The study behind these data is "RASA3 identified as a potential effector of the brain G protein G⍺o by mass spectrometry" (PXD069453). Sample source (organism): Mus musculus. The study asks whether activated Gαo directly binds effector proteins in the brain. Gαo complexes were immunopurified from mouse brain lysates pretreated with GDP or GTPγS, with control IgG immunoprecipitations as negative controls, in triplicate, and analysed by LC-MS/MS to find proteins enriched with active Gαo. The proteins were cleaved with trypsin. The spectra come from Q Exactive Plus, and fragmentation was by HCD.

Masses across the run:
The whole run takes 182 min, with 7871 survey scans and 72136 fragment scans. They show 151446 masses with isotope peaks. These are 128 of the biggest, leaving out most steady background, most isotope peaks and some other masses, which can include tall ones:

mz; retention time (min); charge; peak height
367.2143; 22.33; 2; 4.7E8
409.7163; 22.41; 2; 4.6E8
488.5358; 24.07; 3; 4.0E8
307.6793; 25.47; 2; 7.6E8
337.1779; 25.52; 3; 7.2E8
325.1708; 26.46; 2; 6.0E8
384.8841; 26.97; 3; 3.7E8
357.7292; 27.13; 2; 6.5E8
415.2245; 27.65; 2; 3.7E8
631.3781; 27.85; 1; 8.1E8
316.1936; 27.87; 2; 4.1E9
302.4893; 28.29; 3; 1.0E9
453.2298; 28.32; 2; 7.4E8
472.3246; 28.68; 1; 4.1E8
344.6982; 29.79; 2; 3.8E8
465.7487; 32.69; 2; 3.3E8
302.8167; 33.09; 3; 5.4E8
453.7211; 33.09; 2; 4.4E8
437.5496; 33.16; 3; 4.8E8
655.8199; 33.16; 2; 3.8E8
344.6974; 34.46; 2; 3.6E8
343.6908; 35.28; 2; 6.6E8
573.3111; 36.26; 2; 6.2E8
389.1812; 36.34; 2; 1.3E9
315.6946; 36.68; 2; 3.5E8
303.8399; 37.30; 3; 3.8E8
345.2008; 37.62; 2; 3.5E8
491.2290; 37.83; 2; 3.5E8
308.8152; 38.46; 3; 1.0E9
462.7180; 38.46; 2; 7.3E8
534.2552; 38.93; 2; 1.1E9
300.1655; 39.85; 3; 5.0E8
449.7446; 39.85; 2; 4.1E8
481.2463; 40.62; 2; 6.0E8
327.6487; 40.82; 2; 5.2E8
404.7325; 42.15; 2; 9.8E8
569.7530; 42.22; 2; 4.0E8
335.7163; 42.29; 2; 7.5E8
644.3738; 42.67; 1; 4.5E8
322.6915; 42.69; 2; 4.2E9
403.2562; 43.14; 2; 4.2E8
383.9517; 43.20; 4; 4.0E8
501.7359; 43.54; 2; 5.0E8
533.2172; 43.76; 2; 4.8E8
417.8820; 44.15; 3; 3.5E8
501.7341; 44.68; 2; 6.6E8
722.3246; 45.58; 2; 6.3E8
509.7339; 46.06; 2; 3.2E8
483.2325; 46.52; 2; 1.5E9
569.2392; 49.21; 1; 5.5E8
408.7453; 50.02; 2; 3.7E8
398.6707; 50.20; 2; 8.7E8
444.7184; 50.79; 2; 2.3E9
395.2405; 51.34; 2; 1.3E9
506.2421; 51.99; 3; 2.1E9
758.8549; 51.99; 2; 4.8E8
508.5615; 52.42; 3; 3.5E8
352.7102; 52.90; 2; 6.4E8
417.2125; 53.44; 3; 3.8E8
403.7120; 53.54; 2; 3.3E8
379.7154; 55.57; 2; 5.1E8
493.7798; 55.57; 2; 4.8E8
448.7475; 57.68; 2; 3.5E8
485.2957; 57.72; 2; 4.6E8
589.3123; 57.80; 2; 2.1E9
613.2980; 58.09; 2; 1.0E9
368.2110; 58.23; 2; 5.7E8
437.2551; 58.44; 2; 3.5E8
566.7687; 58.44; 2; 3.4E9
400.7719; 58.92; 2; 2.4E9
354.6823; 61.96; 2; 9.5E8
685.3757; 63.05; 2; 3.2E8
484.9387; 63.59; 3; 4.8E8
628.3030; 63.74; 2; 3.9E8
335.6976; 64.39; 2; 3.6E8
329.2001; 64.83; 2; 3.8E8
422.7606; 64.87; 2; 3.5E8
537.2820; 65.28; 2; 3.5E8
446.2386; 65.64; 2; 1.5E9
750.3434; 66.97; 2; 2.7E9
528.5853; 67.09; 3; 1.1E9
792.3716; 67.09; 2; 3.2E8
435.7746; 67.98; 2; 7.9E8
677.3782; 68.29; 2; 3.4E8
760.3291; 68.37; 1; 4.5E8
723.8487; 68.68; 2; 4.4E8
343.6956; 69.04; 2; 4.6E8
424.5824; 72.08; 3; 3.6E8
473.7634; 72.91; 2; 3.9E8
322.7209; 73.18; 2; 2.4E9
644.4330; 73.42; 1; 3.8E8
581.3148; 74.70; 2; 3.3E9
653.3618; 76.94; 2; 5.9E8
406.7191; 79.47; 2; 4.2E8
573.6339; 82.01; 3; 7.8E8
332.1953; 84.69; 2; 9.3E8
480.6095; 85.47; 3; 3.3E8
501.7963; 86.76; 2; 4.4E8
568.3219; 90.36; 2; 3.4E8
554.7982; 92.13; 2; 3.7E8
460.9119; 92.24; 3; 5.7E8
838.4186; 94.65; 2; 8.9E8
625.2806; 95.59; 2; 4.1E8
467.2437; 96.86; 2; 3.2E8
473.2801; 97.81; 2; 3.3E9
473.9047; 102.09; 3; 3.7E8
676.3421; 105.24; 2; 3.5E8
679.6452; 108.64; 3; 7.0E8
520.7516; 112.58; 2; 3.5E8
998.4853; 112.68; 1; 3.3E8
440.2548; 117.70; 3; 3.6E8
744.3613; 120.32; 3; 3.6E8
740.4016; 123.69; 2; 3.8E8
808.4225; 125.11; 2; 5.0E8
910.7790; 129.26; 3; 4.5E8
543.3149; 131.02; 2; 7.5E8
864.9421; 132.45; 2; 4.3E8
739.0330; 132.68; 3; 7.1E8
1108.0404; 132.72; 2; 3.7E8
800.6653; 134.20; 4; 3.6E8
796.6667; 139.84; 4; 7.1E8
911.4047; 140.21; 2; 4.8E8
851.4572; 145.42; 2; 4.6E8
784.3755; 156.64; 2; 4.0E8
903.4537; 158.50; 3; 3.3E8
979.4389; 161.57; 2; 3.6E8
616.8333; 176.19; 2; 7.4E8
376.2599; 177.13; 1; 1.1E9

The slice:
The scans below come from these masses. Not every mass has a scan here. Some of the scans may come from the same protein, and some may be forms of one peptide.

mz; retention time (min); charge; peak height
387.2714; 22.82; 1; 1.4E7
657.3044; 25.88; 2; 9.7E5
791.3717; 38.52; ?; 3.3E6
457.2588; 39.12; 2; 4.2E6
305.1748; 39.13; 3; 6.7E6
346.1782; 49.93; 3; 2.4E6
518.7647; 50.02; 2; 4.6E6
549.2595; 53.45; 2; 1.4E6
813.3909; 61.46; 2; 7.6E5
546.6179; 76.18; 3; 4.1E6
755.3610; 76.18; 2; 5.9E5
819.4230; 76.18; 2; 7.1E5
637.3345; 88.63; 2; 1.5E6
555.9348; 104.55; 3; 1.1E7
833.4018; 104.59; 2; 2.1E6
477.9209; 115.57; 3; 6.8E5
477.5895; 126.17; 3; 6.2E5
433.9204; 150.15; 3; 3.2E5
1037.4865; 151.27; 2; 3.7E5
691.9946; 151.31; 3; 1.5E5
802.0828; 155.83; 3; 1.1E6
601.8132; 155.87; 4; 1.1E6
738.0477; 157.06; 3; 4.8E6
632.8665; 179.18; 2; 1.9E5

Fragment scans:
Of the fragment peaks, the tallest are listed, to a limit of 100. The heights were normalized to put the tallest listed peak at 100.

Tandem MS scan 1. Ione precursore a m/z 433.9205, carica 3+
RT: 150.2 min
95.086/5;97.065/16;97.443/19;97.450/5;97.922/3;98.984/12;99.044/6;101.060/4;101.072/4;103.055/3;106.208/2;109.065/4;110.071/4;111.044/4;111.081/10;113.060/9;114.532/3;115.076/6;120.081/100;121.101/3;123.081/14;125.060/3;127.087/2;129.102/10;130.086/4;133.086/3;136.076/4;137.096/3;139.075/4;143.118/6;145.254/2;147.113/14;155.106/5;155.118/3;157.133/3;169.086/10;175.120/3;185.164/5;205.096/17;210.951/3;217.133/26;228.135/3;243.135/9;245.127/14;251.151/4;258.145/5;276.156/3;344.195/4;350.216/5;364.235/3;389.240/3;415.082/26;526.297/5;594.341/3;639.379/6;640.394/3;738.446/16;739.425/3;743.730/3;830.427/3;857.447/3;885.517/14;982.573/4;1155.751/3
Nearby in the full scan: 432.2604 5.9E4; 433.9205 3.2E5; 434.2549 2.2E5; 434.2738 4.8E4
Fragment ions: 120.081 immonium F, 205.096 b2, 738.446 y6, 885.517 y7, 147.113 y1, 129.102 y1-H2O, 639.379 y5, 258.145 y2-H2O, 526.297 y4, 350.216 internal VLH, 110.071 immonium H, 130.086 y1-NH3, 344.195 internal PFV, 982.573 y8, 364.235 internal LHL, 594.341 internal PFVLH, 276.156 y2, 389.240 y3
Leading candidate: FGLPFVLHLEK, probability 0.99
Protein: ubiquitinyl hydrolase 1 (Usp31, E9Q6Y8)

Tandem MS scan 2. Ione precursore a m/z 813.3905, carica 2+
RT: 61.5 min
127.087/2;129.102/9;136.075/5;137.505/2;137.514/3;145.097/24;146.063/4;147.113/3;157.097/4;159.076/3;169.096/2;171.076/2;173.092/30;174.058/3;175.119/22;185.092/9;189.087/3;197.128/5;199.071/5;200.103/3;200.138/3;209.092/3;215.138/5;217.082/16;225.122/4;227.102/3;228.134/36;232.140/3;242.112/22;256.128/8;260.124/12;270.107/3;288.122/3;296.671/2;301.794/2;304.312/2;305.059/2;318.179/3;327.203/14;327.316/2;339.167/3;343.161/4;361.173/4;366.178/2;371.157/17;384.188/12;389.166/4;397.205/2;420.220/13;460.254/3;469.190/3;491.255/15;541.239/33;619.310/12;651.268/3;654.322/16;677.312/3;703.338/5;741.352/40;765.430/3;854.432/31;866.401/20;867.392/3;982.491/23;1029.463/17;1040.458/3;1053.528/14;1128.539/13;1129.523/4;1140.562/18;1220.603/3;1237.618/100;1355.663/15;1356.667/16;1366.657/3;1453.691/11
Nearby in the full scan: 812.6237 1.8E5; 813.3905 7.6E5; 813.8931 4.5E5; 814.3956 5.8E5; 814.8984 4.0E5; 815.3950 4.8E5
Fragment ions: 1237.618 y12, 741.352 y7, 854.432 y8, 173.092 b2, 145.097 a2, 982.491 y9, 242.112 b3-H2O, 175.119 y1, 1140.562 y11, 371.157 b4-H2O, 217.082 internal SE, 654.322 y6, 491.255 y5, 1053.528 y10, 420.220 y4, 619.310 y12++, 384.188 internal PSAQ, 260.124 b3, 1453.691 y14, 185.092 internal PS, 256.128 internal PSA, 136.075 immonium Y, 199.071 internal SE-H2O, 389.166 b4, 157.097 internal PS-CO, 361.173 a4, 209.092 internal EP-H2O, 159.076 internal AS, 189.087 internal ST, 1366.657 y13, 227.102 internal EP, 200.103 internal AQ, 232.140 y2, 171.076 internal ST-H2O
Leading candidate: TASEPSAQLSYASTGR, probability 0.99
Protein: Exocyst complex component 4 (Exoc4, O35382)

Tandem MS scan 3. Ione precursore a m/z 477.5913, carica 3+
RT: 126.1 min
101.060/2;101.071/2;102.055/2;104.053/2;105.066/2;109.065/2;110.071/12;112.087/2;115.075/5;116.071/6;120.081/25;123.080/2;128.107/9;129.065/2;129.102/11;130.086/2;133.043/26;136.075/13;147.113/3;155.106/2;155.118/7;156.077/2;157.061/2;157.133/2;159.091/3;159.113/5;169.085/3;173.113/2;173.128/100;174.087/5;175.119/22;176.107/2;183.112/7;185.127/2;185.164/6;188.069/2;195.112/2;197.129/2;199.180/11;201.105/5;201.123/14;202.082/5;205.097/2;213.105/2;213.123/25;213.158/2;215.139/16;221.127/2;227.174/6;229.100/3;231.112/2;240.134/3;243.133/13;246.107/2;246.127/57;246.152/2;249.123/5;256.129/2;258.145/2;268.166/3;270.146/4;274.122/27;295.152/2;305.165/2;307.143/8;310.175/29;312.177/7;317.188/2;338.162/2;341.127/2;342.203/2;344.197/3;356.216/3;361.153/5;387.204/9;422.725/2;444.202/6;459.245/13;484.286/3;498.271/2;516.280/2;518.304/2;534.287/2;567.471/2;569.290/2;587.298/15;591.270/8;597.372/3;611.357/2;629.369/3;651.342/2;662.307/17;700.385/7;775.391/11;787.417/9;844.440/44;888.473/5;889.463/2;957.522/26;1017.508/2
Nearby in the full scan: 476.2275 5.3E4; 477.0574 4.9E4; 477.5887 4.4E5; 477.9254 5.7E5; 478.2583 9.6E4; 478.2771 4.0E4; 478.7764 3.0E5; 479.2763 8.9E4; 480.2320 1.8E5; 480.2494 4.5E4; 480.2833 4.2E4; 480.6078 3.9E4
Fragment ions: 173.128 a2, 844.440 y7, 957.522 y8, 133.043 immonium C(cam), 120.081 immonium F, 175.119 y1, 587.298 y4, 201.123 b2, 459.245 y3, 110.071 immonium H, 787.417 y6, 387.204 internal IC[Carbamidomethyl]L, 183.112 b2-H2O, 312.177 y2, 700.385 y5, 361.153 b3, 240.134 internal LGS-H2O, 101.071 immonium Q, 258.145 internal LGS, 112.087 immonium R-NH3, 569.290 y4-H2O, 422.725 y7++, 295.152 y2-NH3
Leading candidate: SIC[Carbamidomethyl]LLGSLQFHR, probability 0.99
Protein: Regulator of G-protein signaling 7-binding protein (Rgs7bp, Q8BQP9)

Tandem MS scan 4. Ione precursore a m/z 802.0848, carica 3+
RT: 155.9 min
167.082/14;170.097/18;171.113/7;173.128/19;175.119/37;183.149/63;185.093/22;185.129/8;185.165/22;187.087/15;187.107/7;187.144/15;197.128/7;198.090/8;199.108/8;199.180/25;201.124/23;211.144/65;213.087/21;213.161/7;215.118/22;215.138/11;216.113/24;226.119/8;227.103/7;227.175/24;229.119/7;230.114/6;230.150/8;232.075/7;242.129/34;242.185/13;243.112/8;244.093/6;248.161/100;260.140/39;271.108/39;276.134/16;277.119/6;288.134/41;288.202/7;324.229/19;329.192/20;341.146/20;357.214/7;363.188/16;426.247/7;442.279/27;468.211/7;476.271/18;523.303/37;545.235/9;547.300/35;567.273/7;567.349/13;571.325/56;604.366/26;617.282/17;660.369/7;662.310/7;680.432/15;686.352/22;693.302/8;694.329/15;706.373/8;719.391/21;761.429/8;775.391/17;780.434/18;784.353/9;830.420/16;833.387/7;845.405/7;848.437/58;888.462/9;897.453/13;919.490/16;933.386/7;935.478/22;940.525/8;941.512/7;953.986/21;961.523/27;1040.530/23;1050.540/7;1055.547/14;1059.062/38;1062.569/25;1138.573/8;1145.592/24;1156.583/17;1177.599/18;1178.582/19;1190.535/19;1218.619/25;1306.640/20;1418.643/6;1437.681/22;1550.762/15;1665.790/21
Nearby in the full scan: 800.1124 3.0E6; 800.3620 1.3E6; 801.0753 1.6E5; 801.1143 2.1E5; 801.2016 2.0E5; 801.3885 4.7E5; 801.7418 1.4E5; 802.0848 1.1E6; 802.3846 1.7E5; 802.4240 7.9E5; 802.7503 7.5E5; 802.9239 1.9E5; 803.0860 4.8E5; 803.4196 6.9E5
Fragment ions: 248.161 y2, 848.437 y7, 288.134 b2, 260.140 a2, 1059.062 y18++, 961.523 y8, 604.366 y5, 1062.569 y9, 1437.681 y12, 719.391 y6, 953.986 y16++, 1665.790 y14, 1306.640 y11, 324.229 internal PII, 476.271 y4, 1177.599 y10, 363.188 y3, 830.420 y7-H2O, 1550.762 y13, 680.432 internal PIIKDI, 897.453 y15++, 567.349 internal PIIKD, 230.150 y2-H2O, 706.373 y18+++, 1050.540 y18-NH3++, 357.214 internal IKD
Leading candidate: WTPIIKDIMEDTIEDKLDTK, probability 0.99
Protein: Syntaxin-binding protein 1 (Stxbp1, O08599)

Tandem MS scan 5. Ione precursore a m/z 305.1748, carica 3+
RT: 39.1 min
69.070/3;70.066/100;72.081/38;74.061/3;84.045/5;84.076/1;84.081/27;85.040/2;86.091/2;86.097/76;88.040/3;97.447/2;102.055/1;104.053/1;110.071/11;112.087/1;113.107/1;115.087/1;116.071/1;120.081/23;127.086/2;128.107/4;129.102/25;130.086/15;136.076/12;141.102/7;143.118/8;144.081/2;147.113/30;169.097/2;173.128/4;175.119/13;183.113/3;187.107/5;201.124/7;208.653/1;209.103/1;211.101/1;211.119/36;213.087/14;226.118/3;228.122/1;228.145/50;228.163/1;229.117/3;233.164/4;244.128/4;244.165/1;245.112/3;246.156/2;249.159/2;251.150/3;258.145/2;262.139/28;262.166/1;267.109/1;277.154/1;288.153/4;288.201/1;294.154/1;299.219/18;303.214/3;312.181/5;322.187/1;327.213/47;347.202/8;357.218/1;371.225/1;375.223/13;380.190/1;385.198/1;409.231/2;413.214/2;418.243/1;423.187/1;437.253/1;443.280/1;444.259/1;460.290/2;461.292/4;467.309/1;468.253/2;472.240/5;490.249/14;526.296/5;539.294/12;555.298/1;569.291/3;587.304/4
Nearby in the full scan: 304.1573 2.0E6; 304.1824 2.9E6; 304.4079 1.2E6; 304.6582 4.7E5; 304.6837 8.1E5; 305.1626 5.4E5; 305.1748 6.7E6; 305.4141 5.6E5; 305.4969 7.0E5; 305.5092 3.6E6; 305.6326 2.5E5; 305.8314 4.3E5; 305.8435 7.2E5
Fragment ions: 70.066 immonium P, 86.097 immonium L/I, 228.145 b2, 327.213 b3, 72.081 immonium V, 211.119 b2-NH3, 147.113 y1, 262.139 y2, 84.081 immonium K-NH3, 129.102 y1-H2O, 299.219 a3, 130.086 y1-NH3, 213.087 internal PD, 490.249 y4, 375.223 y3, 539.294 b5, 201.124 internal DL-CO, 472.240 y4-H2O, 587.304 y5, 244.128 y2-H2O, 569.291 y5-H2O, 88.040 immonium D, 245.112 y2-NH3, 229.117 internal DL, 74.061 y1++, 468.253 internal RVPD, 112.087 immonium R-NH3, 294.154 y5++
Leading candidate: ARVPDLDK, probability 0.99
Protein: Gamma-aminobutyric acid receptor-associated protein-like 1 (Gabarapl1, Q8R3R8)

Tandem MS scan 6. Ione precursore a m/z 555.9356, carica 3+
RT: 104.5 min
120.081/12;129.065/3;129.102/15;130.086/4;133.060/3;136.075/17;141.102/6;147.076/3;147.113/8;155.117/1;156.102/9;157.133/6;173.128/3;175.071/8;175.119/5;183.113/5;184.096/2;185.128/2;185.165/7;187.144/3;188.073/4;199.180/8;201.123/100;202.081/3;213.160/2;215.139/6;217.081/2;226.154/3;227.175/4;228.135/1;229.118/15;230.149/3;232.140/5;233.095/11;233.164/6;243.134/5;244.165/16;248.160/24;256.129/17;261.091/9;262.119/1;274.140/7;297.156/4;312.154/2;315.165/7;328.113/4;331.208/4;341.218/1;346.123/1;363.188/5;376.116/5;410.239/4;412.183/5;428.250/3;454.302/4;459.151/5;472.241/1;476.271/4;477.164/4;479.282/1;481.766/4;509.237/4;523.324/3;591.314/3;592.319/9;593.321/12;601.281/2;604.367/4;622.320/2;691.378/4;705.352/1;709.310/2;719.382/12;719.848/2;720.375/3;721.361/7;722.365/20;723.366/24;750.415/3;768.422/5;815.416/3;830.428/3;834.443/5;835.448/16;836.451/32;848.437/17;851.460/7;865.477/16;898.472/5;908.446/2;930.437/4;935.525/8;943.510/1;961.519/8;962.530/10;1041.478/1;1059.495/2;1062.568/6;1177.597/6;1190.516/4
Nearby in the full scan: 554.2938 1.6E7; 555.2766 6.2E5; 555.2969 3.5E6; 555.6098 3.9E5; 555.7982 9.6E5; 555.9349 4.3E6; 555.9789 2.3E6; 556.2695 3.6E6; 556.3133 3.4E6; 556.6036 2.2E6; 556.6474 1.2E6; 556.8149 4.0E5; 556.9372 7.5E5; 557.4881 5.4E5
Compared with scan 4, the neutral mass is about 738.45 Da lighter. Recurring here: that scan's y2, y3, y4, y5, y7, y8, y9 and y10.
Fragment ions: 201.123 a2, 248.160 y2, 848.437 y7, 229.118 b2, 129.102 y1-H2O, 147.113 y1, 961.519 y8, 1177.597 y10, 1062.568 y9, 376.116 internal MED, 363.188 y3, 476.271 y4, 1190.516 b10, 477.164 internal MEDT, 130.086 y1-NH3, 604.367 y5, 328.113 internal EDT-H2O, 830.428 y7-H2O, 230.149 y2-H2O, 943.510 y8-H2O, 346.123 internal EDT, 472.241 internal DKLD
Leading candidate: DIMEDTIEDKLDTK, probability 0.99
Protein: Syntaxin-binding protein 1 (Stxbp1, O08599)

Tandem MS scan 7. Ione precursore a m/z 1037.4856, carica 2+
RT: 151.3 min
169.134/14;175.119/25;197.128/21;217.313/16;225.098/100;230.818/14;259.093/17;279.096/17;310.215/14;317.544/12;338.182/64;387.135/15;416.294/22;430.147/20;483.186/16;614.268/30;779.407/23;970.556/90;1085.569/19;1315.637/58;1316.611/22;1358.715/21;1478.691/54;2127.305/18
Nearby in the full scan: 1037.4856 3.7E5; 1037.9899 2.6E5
Fragment ions: 970.556 y8, 1315.637 y11, 1478.691 y12, 175.119 y1, 1085.569 y9, 279.096 b2, 483.186 b4
Leading candidate: YDFGIYDDDPEIITLER, probability 0.90
Protein: DnaJ homolog subfamily C member 10 (Dnajc10, Q9DC23)

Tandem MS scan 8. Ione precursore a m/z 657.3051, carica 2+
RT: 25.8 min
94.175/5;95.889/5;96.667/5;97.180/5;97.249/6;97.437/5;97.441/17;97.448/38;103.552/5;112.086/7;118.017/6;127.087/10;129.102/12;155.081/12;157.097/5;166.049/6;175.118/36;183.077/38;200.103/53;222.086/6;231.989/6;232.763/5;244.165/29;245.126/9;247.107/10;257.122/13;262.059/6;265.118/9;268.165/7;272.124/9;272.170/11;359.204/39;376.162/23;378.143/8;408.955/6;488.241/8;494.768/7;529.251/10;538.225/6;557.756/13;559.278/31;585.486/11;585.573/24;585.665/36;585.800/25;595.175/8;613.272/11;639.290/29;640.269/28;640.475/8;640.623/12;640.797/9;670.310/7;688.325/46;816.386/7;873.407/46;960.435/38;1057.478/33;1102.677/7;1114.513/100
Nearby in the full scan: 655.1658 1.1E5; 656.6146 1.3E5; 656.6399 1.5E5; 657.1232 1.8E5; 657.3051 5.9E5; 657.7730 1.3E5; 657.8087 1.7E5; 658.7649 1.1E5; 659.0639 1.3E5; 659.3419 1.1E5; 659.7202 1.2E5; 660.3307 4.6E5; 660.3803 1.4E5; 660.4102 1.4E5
Fragment ions: 1114.513 y11, 200.103 b2, 688.325 y6, 873.407 y8, 359.204 y3, 183.077 b2-NH3, 960.435 y9, 175.118 y1, 1057.478 y10, 559.278 y5, 257.122 b3, 557.756 y11++, 155.081 internal GP, 272.170 y2, 613.272 y12-NH3++, 127.087 internal GP-CO, 529.251 y10++, 488.241 y4, 816.386 y7, 670.310 y6-H2O, 112.086 immonium R-NH3
Leading candidate: AQGPSGQEAESPR, probability 0.99
Protein: Protein bassoon (Bsn, O88737)

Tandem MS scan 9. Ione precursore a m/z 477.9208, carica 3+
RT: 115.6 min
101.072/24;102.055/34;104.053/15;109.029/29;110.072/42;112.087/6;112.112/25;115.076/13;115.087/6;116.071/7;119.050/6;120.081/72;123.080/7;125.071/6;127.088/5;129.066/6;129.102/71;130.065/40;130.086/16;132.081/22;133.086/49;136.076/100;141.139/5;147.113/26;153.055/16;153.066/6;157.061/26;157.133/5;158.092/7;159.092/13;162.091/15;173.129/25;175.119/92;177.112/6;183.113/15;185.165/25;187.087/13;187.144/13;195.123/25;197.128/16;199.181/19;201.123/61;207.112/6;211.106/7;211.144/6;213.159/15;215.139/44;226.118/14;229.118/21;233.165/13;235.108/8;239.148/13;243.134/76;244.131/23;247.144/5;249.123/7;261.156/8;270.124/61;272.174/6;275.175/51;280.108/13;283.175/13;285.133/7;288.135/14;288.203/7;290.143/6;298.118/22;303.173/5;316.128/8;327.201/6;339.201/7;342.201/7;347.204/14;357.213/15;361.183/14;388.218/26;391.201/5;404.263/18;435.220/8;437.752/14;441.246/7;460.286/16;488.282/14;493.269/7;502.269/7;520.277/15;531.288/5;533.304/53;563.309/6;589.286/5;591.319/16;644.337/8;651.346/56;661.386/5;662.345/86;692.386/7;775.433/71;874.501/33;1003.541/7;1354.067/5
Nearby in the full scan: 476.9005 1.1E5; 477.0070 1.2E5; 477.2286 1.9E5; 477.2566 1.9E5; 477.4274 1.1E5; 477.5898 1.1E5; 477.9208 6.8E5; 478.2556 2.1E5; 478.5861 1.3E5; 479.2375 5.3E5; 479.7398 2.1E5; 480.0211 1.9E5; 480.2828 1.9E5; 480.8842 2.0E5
Fragment ions: 175.119 y1, 662.345 y5, 775.433 y6, 533.304 y4, 102.055 a1, 874.501 y7, 388.218 y6++, 298.118 b2-H2O, 404.263 y3, 288.135 a2, 437.752 y7++, 159.092 immonium W, 644.337 y5-H2O, 316.128 b2, 493.269 y8-H2O++, 342.201 internal LEV, 158.092 y1-NH3, 502.269 y8++, 1003.541 y8, 112.087 immonium R-NH3
Leading candidate: EWLEVLEETKR, probability 0.99
Protein: Exocyst complex component 8 (Exoc8, Q6PGF7)

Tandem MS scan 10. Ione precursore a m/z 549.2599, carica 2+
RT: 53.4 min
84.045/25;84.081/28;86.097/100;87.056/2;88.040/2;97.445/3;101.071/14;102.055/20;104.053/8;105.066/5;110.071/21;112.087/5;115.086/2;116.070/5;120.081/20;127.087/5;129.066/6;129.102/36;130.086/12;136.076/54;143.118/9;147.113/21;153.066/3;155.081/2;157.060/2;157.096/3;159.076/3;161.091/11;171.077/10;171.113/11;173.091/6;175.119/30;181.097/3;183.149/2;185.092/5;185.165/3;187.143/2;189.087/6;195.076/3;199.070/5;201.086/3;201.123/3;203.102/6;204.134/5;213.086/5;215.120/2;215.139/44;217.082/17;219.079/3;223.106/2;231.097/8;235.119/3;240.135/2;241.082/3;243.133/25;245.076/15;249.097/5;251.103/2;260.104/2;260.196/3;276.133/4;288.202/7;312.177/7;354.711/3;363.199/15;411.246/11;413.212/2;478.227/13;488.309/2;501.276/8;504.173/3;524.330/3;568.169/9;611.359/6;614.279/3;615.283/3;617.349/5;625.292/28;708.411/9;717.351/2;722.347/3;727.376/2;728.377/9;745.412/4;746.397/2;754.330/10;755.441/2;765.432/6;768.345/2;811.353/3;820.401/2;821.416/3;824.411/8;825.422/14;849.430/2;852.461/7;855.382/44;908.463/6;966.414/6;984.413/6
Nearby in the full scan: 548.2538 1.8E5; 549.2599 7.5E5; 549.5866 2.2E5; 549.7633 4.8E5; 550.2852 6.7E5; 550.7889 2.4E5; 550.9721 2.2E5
Fragment ions: 86.097 immonium L/I, 215.139 a2, 855.382 y7, 175.119 y1, 625.292 y5, 84.045 immonium E-H2O, 243.133 b2, 120.081 immonium F, 102.055 immonium E, 363.199 y3, 478.227 y4, 754.330 y6, 984.413 y8, 966.414 y8-H2O, 112.087 immonium R-NH3, 88.040 immonium D
Leading candidate: LETEFDSTR, probability 0.99
Protein: Brain-enriched guanylate kinase-associated (Begain, A0A1B0GT88)

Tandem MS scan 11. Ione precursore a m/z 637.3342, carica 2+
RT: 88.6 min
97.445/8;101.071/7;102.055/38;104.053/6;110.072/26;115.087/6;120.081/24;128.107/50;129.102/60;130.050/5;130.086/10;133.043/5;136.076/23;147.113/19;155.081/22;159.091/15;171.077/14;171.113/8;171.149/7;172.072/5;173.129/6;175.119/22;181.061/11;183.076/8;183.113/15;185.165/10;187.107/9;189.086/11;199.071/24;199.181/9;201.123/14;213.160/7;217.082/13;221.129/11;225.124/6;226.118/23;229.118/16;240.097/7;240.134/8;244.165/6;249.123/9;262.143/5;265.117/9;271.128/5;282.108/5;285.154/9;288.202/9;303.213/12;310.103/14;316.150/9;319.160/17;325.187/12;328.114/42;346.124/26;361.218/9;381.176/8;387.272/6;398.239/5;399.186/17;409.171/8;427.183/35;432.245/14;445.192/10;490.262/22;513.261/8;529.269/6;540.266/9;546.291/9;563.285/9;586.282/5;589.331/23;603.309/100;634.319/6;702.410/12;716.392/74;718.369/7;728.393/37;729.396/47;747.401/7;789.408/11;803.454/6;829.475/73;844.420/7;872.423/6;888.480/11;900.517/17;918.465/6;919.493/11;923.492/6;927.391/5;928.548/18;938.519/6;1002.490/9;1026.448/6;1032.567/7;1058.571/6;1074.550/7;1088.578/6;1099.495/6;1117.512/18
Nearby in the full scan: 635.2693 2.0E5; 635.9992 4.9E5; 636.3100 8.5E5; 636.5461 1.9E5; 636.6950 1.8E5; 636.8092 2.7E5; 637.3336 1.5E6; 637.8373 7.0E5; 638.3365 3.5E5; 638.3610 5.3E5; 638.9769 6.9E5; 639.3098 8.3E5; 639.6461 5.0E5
Fragment ions: 603.309 y6, 716.392 y7, 829.475 y8, 129.102 y1-H2O, 328.114 b3-H2O, 102.055 a1, 427.183 b4-H2O, 346.124 b3, 199.071 b2-H2O, 147.113 y1, 928.548 y9, 319.160 y3, 432.245 y4, 217.082 b2, 189.086 a2, 130.086 y1-NH3, 445.192 b4, 546.291 y5, 285.154 internal IGN, 316.150 internal SEV, 540.266 b5-H2O, 586.282 y6-NH3, 262.143 y2, 398.239 internal LIGN
Leading candidate: ESEVLIGNLGDK, probability 0.99
Protein: Exocyst complex component 4 (Exoc4, O35382)

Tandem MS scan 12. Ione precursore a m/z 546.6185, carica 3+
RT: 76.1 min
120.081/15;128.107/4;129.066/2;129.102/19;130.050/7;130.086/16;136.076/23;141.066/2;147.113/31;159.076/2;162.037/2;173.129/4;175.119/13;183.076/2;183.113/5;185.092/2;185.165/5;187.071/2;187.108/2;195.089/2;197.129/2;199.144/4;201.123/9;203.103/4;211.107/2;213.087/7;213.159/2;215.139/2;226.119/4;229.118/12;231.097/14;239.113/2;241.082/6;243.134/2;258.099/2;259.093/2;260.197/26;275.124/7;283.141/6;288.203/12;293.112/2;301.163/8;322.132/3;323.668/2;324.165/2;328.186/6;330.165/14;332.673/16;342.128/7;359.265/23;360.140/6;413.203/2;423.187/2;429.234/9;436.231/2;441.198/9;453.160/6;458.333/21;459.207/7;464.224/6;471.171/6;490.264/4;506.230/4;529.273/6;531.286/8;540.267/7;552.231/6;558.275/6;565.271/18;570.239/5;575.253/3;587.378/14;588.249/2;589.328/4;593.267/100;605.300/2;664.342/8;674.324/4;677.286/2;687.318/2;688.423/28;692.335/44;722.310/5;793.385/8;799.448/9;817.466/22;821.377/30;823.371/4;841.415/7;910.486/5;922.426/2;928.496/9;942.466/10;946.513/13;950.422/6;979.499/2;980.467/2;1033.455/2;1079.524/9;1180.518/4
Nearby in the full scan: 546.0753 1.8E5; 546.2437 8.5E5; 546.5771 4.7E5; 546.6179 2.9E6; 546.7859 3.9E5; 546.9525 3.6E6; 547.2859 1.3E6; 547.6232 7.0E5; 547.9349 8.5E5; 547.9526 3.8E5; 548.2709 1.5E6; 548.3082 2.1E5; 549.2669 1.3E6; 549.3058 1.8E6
Fragment ions: 593.267 b5, 692.335 b6, 147.113 y1, 821.377 b7, 688.423 y6, 260.197 y2, 136.076 immonium Y, 359.265 y3, 817.466 y7, 458.333 y4, 129.102 y1-H2O, 565.271 a5, 130.086 y1-NH3, 587.378 y5, 330.165 internal TEV, 231.097 internal ET, 946.513 y8, 229.118 internal EV, 799.448 y7-H2O, 201.123 internal EV-CO, 429.234 internal TEVV, 928.496 y8-H2O, 664.342 a6, 793.385 a7, 301.163 b3, 213.087 internal ET-H2O, 342.128 internal EET-H2O, 459.207 internal VEET, 241.082 internal EE-H2O, 950.422 b8, 328.186 internal EVV, 360.140 internal EET, 464.224 b4, 185.165 internal VI-CO, 203.103 internal ET-CO, 674.324 b6-H2O, 199.144 internal VV, 1180.518 b10, 575.253 b5-H2O, 922.426 a8, 213.159 internal VI, 259.093 internal EE, 211.107 internal EV-H2O, 436.231 a4, 293.112 internal YE, 1033.455 b9-H2O
Leading candidate: SGRYEVEETEVVIK, probability 0.99
Protein: Caldesmon 1 (Cald1, E9QA16)

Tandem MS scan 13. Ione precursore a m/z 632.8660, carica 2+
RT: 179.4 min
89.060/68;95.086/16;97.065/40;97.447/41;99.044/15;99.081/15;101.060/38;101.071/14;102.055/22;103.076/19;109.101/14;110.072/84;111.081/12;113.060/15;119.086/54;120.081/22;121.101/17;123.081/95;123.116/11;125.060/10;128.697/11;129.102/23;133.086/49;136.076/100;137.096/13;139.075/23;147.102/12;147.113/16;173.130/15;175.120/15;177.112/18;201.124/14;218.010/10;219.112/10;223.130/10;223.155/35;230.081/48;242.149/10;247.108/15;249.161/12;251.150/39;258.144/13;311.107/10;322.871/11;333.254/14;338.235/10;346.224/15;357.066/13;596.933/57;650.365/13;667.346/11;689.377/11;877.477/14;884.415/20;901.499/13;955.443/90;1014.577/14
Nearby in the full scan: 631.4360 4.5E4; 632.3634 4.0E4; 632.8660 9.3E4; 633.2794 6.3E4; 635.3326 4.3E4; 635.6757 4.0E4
Fragment ions: 110.072 immonium H, 251.150 b2, 223.155 a2, 129.102 y1-H2O, 102.055 immonium E, 147.113 y1, 346.224 b3-H2O, 1014.577 y9, 877.477 b8, 101.071 immonium Q, 258.144 y2-NH3, 901.499 y8
Leading candidate: HLLGVEDLLQK, probability 0.35 or LHLEINR[Deamidated]RGR, probability 0.10 or LHLEINRR[Deamidated]GR, probability 0.10 or LHLEIN[Deamidated]RRGR, probability 0.05
Protein: Spectrin beta chain, non-erythrocytic 1 (Sptbn1, Q62261), if the peptide is right

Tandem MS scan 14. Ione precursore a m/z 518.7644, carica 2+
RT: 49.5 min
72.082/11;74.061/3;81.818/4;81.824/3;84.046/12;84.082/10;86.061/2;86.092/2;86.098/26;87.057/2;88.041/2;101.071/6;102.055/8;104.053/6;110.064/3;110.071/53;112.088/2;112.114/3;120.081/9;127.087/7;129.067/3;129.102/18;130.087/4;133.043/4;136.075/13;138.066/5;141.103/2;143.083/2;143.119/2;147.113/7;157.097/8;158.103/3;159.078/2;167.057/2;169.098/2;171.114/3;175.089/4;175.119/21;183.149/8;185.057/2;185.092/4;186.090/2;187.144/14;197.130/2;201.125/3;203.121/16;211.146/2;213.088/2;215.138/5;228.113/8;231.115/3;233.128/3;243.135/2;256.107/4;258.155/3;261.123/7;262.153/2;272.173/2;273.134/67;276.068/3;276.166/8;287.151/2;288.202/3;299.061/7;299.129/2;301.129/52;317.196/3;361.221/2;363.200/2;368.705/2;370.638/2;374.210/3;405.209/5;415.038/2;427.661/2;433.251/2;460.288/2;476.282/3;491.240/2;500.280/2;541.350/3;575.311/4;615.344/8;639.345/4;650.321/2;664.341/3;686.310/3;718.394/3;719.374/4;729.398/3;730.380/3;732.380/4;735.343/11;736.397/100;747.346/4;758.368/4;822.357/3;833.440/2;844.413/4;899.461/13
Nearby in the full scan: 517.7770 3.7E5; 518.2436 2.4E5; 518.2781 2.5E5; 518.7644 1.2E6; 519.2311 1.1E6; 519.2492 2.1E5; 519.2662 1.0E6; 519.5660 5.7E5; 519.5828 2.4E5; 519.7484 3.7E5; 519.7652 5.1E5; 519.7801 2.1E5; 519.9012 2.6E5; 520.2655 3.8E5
Fragment ions: 736.397 y6, 273.134 a2, 110.071 immonium H, 301.129 b2, 86.098 immonium L/I, 175.119 y1, 899.461 y7, 136.075 immonium Y, 276.166 y2, 261.123 internal YP, 719.374 y6-NH3, 639.345 y5, 374.210 internal PYI, 258.155 y2-H2O, 233.128 internal YP-CO, 201.125 internal IS, 718.394 y6-H2O, 476.282 y4, 112.088 immonium R-NH3, 363.200 y3, 368.705 y6++
Leading candidate: HYPYISTR, probability 0.99
Protein: Syntaxin-binding protein 1 (Stxbp1, O08599)

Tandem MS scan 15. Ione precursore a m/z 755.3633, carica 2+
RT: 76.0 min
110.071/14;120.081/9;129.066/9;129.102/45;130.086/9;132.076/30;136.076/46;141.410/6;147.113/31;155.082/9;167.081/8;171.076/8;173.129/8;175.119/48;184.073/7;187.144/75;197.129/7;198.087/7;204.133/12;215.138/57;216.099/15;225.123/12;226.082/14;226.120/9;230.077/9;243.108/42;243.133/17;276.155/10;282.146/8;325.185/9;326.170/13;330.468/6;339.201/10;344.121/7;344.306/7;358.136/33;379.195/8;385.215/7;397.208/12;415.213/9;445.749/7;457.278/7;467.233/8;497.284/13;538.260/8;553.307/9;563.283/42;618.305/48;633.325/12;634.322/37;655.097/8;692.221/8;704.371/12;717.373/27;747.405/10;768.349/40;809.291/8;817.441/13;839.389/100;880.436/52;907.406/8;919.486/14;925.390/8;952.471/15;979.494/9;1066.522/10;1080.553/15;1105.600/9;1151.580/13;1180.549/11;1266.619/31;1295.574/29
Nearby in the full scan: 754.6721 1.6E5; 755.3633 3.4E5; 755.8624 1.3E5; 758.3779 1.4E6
Fragment ions: 839.389 y7, 187.144 a2, 215.138 b2, 175.119 y1, 136.076 immonium Y, 768.349 y6, 1295.574 y11, 952.471 y8, 1180.549 y10, 1066.522 y9, 538.260 y4, 467.233 y3, 197.129 b2-H2O, 344.121 internal DNN
Leading candidate: TLDNNLATEAYER, probability 0.99
Protein: Serine/threonine-protein kinase MRCK alpha (Cdc42bpa, Q3UU96)

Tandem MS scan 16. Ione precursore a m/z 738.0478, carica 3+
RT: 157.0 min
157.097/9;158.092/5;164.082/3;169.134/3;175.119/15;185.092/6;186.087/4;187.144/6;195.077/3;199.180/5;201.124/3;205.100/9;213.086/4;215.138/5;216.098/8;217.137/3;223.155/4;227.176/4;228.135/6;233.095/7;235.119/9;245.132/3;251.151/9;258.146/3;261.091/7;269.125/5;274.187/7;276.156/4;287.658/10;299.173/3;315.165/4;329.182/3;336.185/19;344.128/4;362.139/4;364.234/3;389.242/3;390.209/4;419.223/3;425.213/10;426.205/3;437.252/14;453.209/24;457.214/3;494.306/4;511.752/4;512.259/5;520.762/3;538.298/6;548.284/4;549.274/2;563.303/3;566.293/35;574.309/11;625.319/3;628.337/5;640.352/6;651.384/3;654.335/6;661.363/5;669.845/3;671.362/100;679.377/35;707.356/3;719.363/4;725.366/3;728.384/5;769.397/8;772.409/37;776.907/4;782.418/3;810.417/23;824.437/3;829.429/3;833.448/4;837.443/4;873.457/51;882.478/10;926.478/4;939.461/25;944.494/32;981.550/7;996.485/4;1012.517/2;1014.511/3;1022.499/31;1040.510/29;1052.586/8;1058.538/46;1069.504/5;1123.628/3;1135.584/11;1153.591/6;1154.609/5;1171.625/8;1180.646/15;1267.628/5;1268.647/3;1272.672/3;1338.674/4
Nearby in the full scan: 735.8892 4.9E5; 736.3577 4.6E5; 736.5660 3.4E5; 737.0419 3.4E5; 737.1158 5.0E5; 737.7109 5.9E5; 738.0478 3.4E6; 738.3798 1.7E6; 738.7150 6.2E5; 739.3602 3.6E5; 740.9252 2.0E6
Fragment ions: 1180.646 y11, 175.119 y1, 882.478 y7, 205.100 a2, 1052.586 y9, 769.397 y6, 981.550 y8, 233.095 b2, 640.352 y5, 158.092 y1-NH3, 776.907 y15++, 390.209 y3, 833.448 y16++, 1123.628 y10, 824.437 y16-H2O++
Leading candidate: TMTNVLGDSIGAAVIEHLSQR, probability 0.90
Protein: Excitatory amino acid transporter 4 (Slc1a6, O35544)

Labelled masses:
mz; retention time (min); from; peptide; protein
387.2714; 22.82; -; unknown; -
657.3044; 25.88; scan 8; AQGPSGQEAESPR; Bsn
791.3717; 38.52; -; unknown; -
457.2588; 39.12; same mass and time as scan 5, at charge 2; ARVPDLDK; Gabarapl1
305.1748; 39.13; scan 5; ARVPDLDK; Gabarapl1
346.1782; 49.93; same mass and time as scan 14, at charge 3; HYPYISTR; Stxbp1
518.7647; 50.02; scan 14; HYPYISTR; Stxbp1
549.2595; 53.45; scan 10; LETEFDSTR; Begain
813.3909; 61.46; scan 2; TASEPSAQLSYASTGR; Exoc4
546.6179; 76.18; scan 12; SGRYEVEETEVVIK; Cald1
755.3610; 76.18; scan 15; TLDNNLATEAYER; Cdc42bpa
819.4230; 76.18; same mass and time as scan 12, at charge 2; SGRYEVEETEVVIK; Cald1
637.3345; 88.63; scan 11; ESEVLIGNLGDK; Exoc4
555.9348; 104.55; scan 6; DIMEDTIEDKLDTK; Stxbp1
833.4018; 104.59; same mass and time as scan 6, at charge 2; DIMEDTIEDKLDTK; Stxbp1
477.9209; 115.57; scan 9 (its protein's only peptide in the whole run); EWLEVLEETKR; Exoc8 (rests on one peptide)
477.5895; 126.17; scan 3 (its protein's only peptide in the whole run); SIC[Carbamidomethyl]LLGSLQFHR; Rgs7bp (rests on one peptide)
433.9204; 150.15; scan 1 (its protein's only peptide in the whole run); FGLPFVLHLEK; Usp31 (rests on one peptide)
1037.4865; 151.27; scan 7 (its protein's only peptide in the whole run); YDFGIYDDDPEIITLER; Dnajc10 (rests on one peptide)
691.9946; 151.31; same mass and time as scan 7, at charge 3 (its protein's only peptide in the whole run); YDFGIYDDDPEIITLER; Dnajc10 (rests on one peptide)
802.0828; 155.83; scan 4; WTPIIKDIMEDTIEDKLDTK; Stxbp1
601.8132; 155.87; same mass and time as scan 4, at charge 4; WTPIIKDIMEDTIEDKLDTK; Stxbp1
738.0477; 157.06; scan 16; TMTNVLGDSIGAAVIEHLSQR; Slc1a6
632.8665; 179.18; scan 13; HLLGVEDLLQK (only a guess); Sptbn1, if the peptide is right

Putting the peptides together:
- Scans 2 and 11: 2 peptides of Exocyst complex component 4 (Exoc4, O35382). These scans cover residues 409-424 and 683-694 of its 975 residues.
- Scans 4, 6 and 14: 3 peptides of Syntaxin-binding protein 1 (Stxbp1, O08599). These scans cover residues 478-505 of its 594 residues.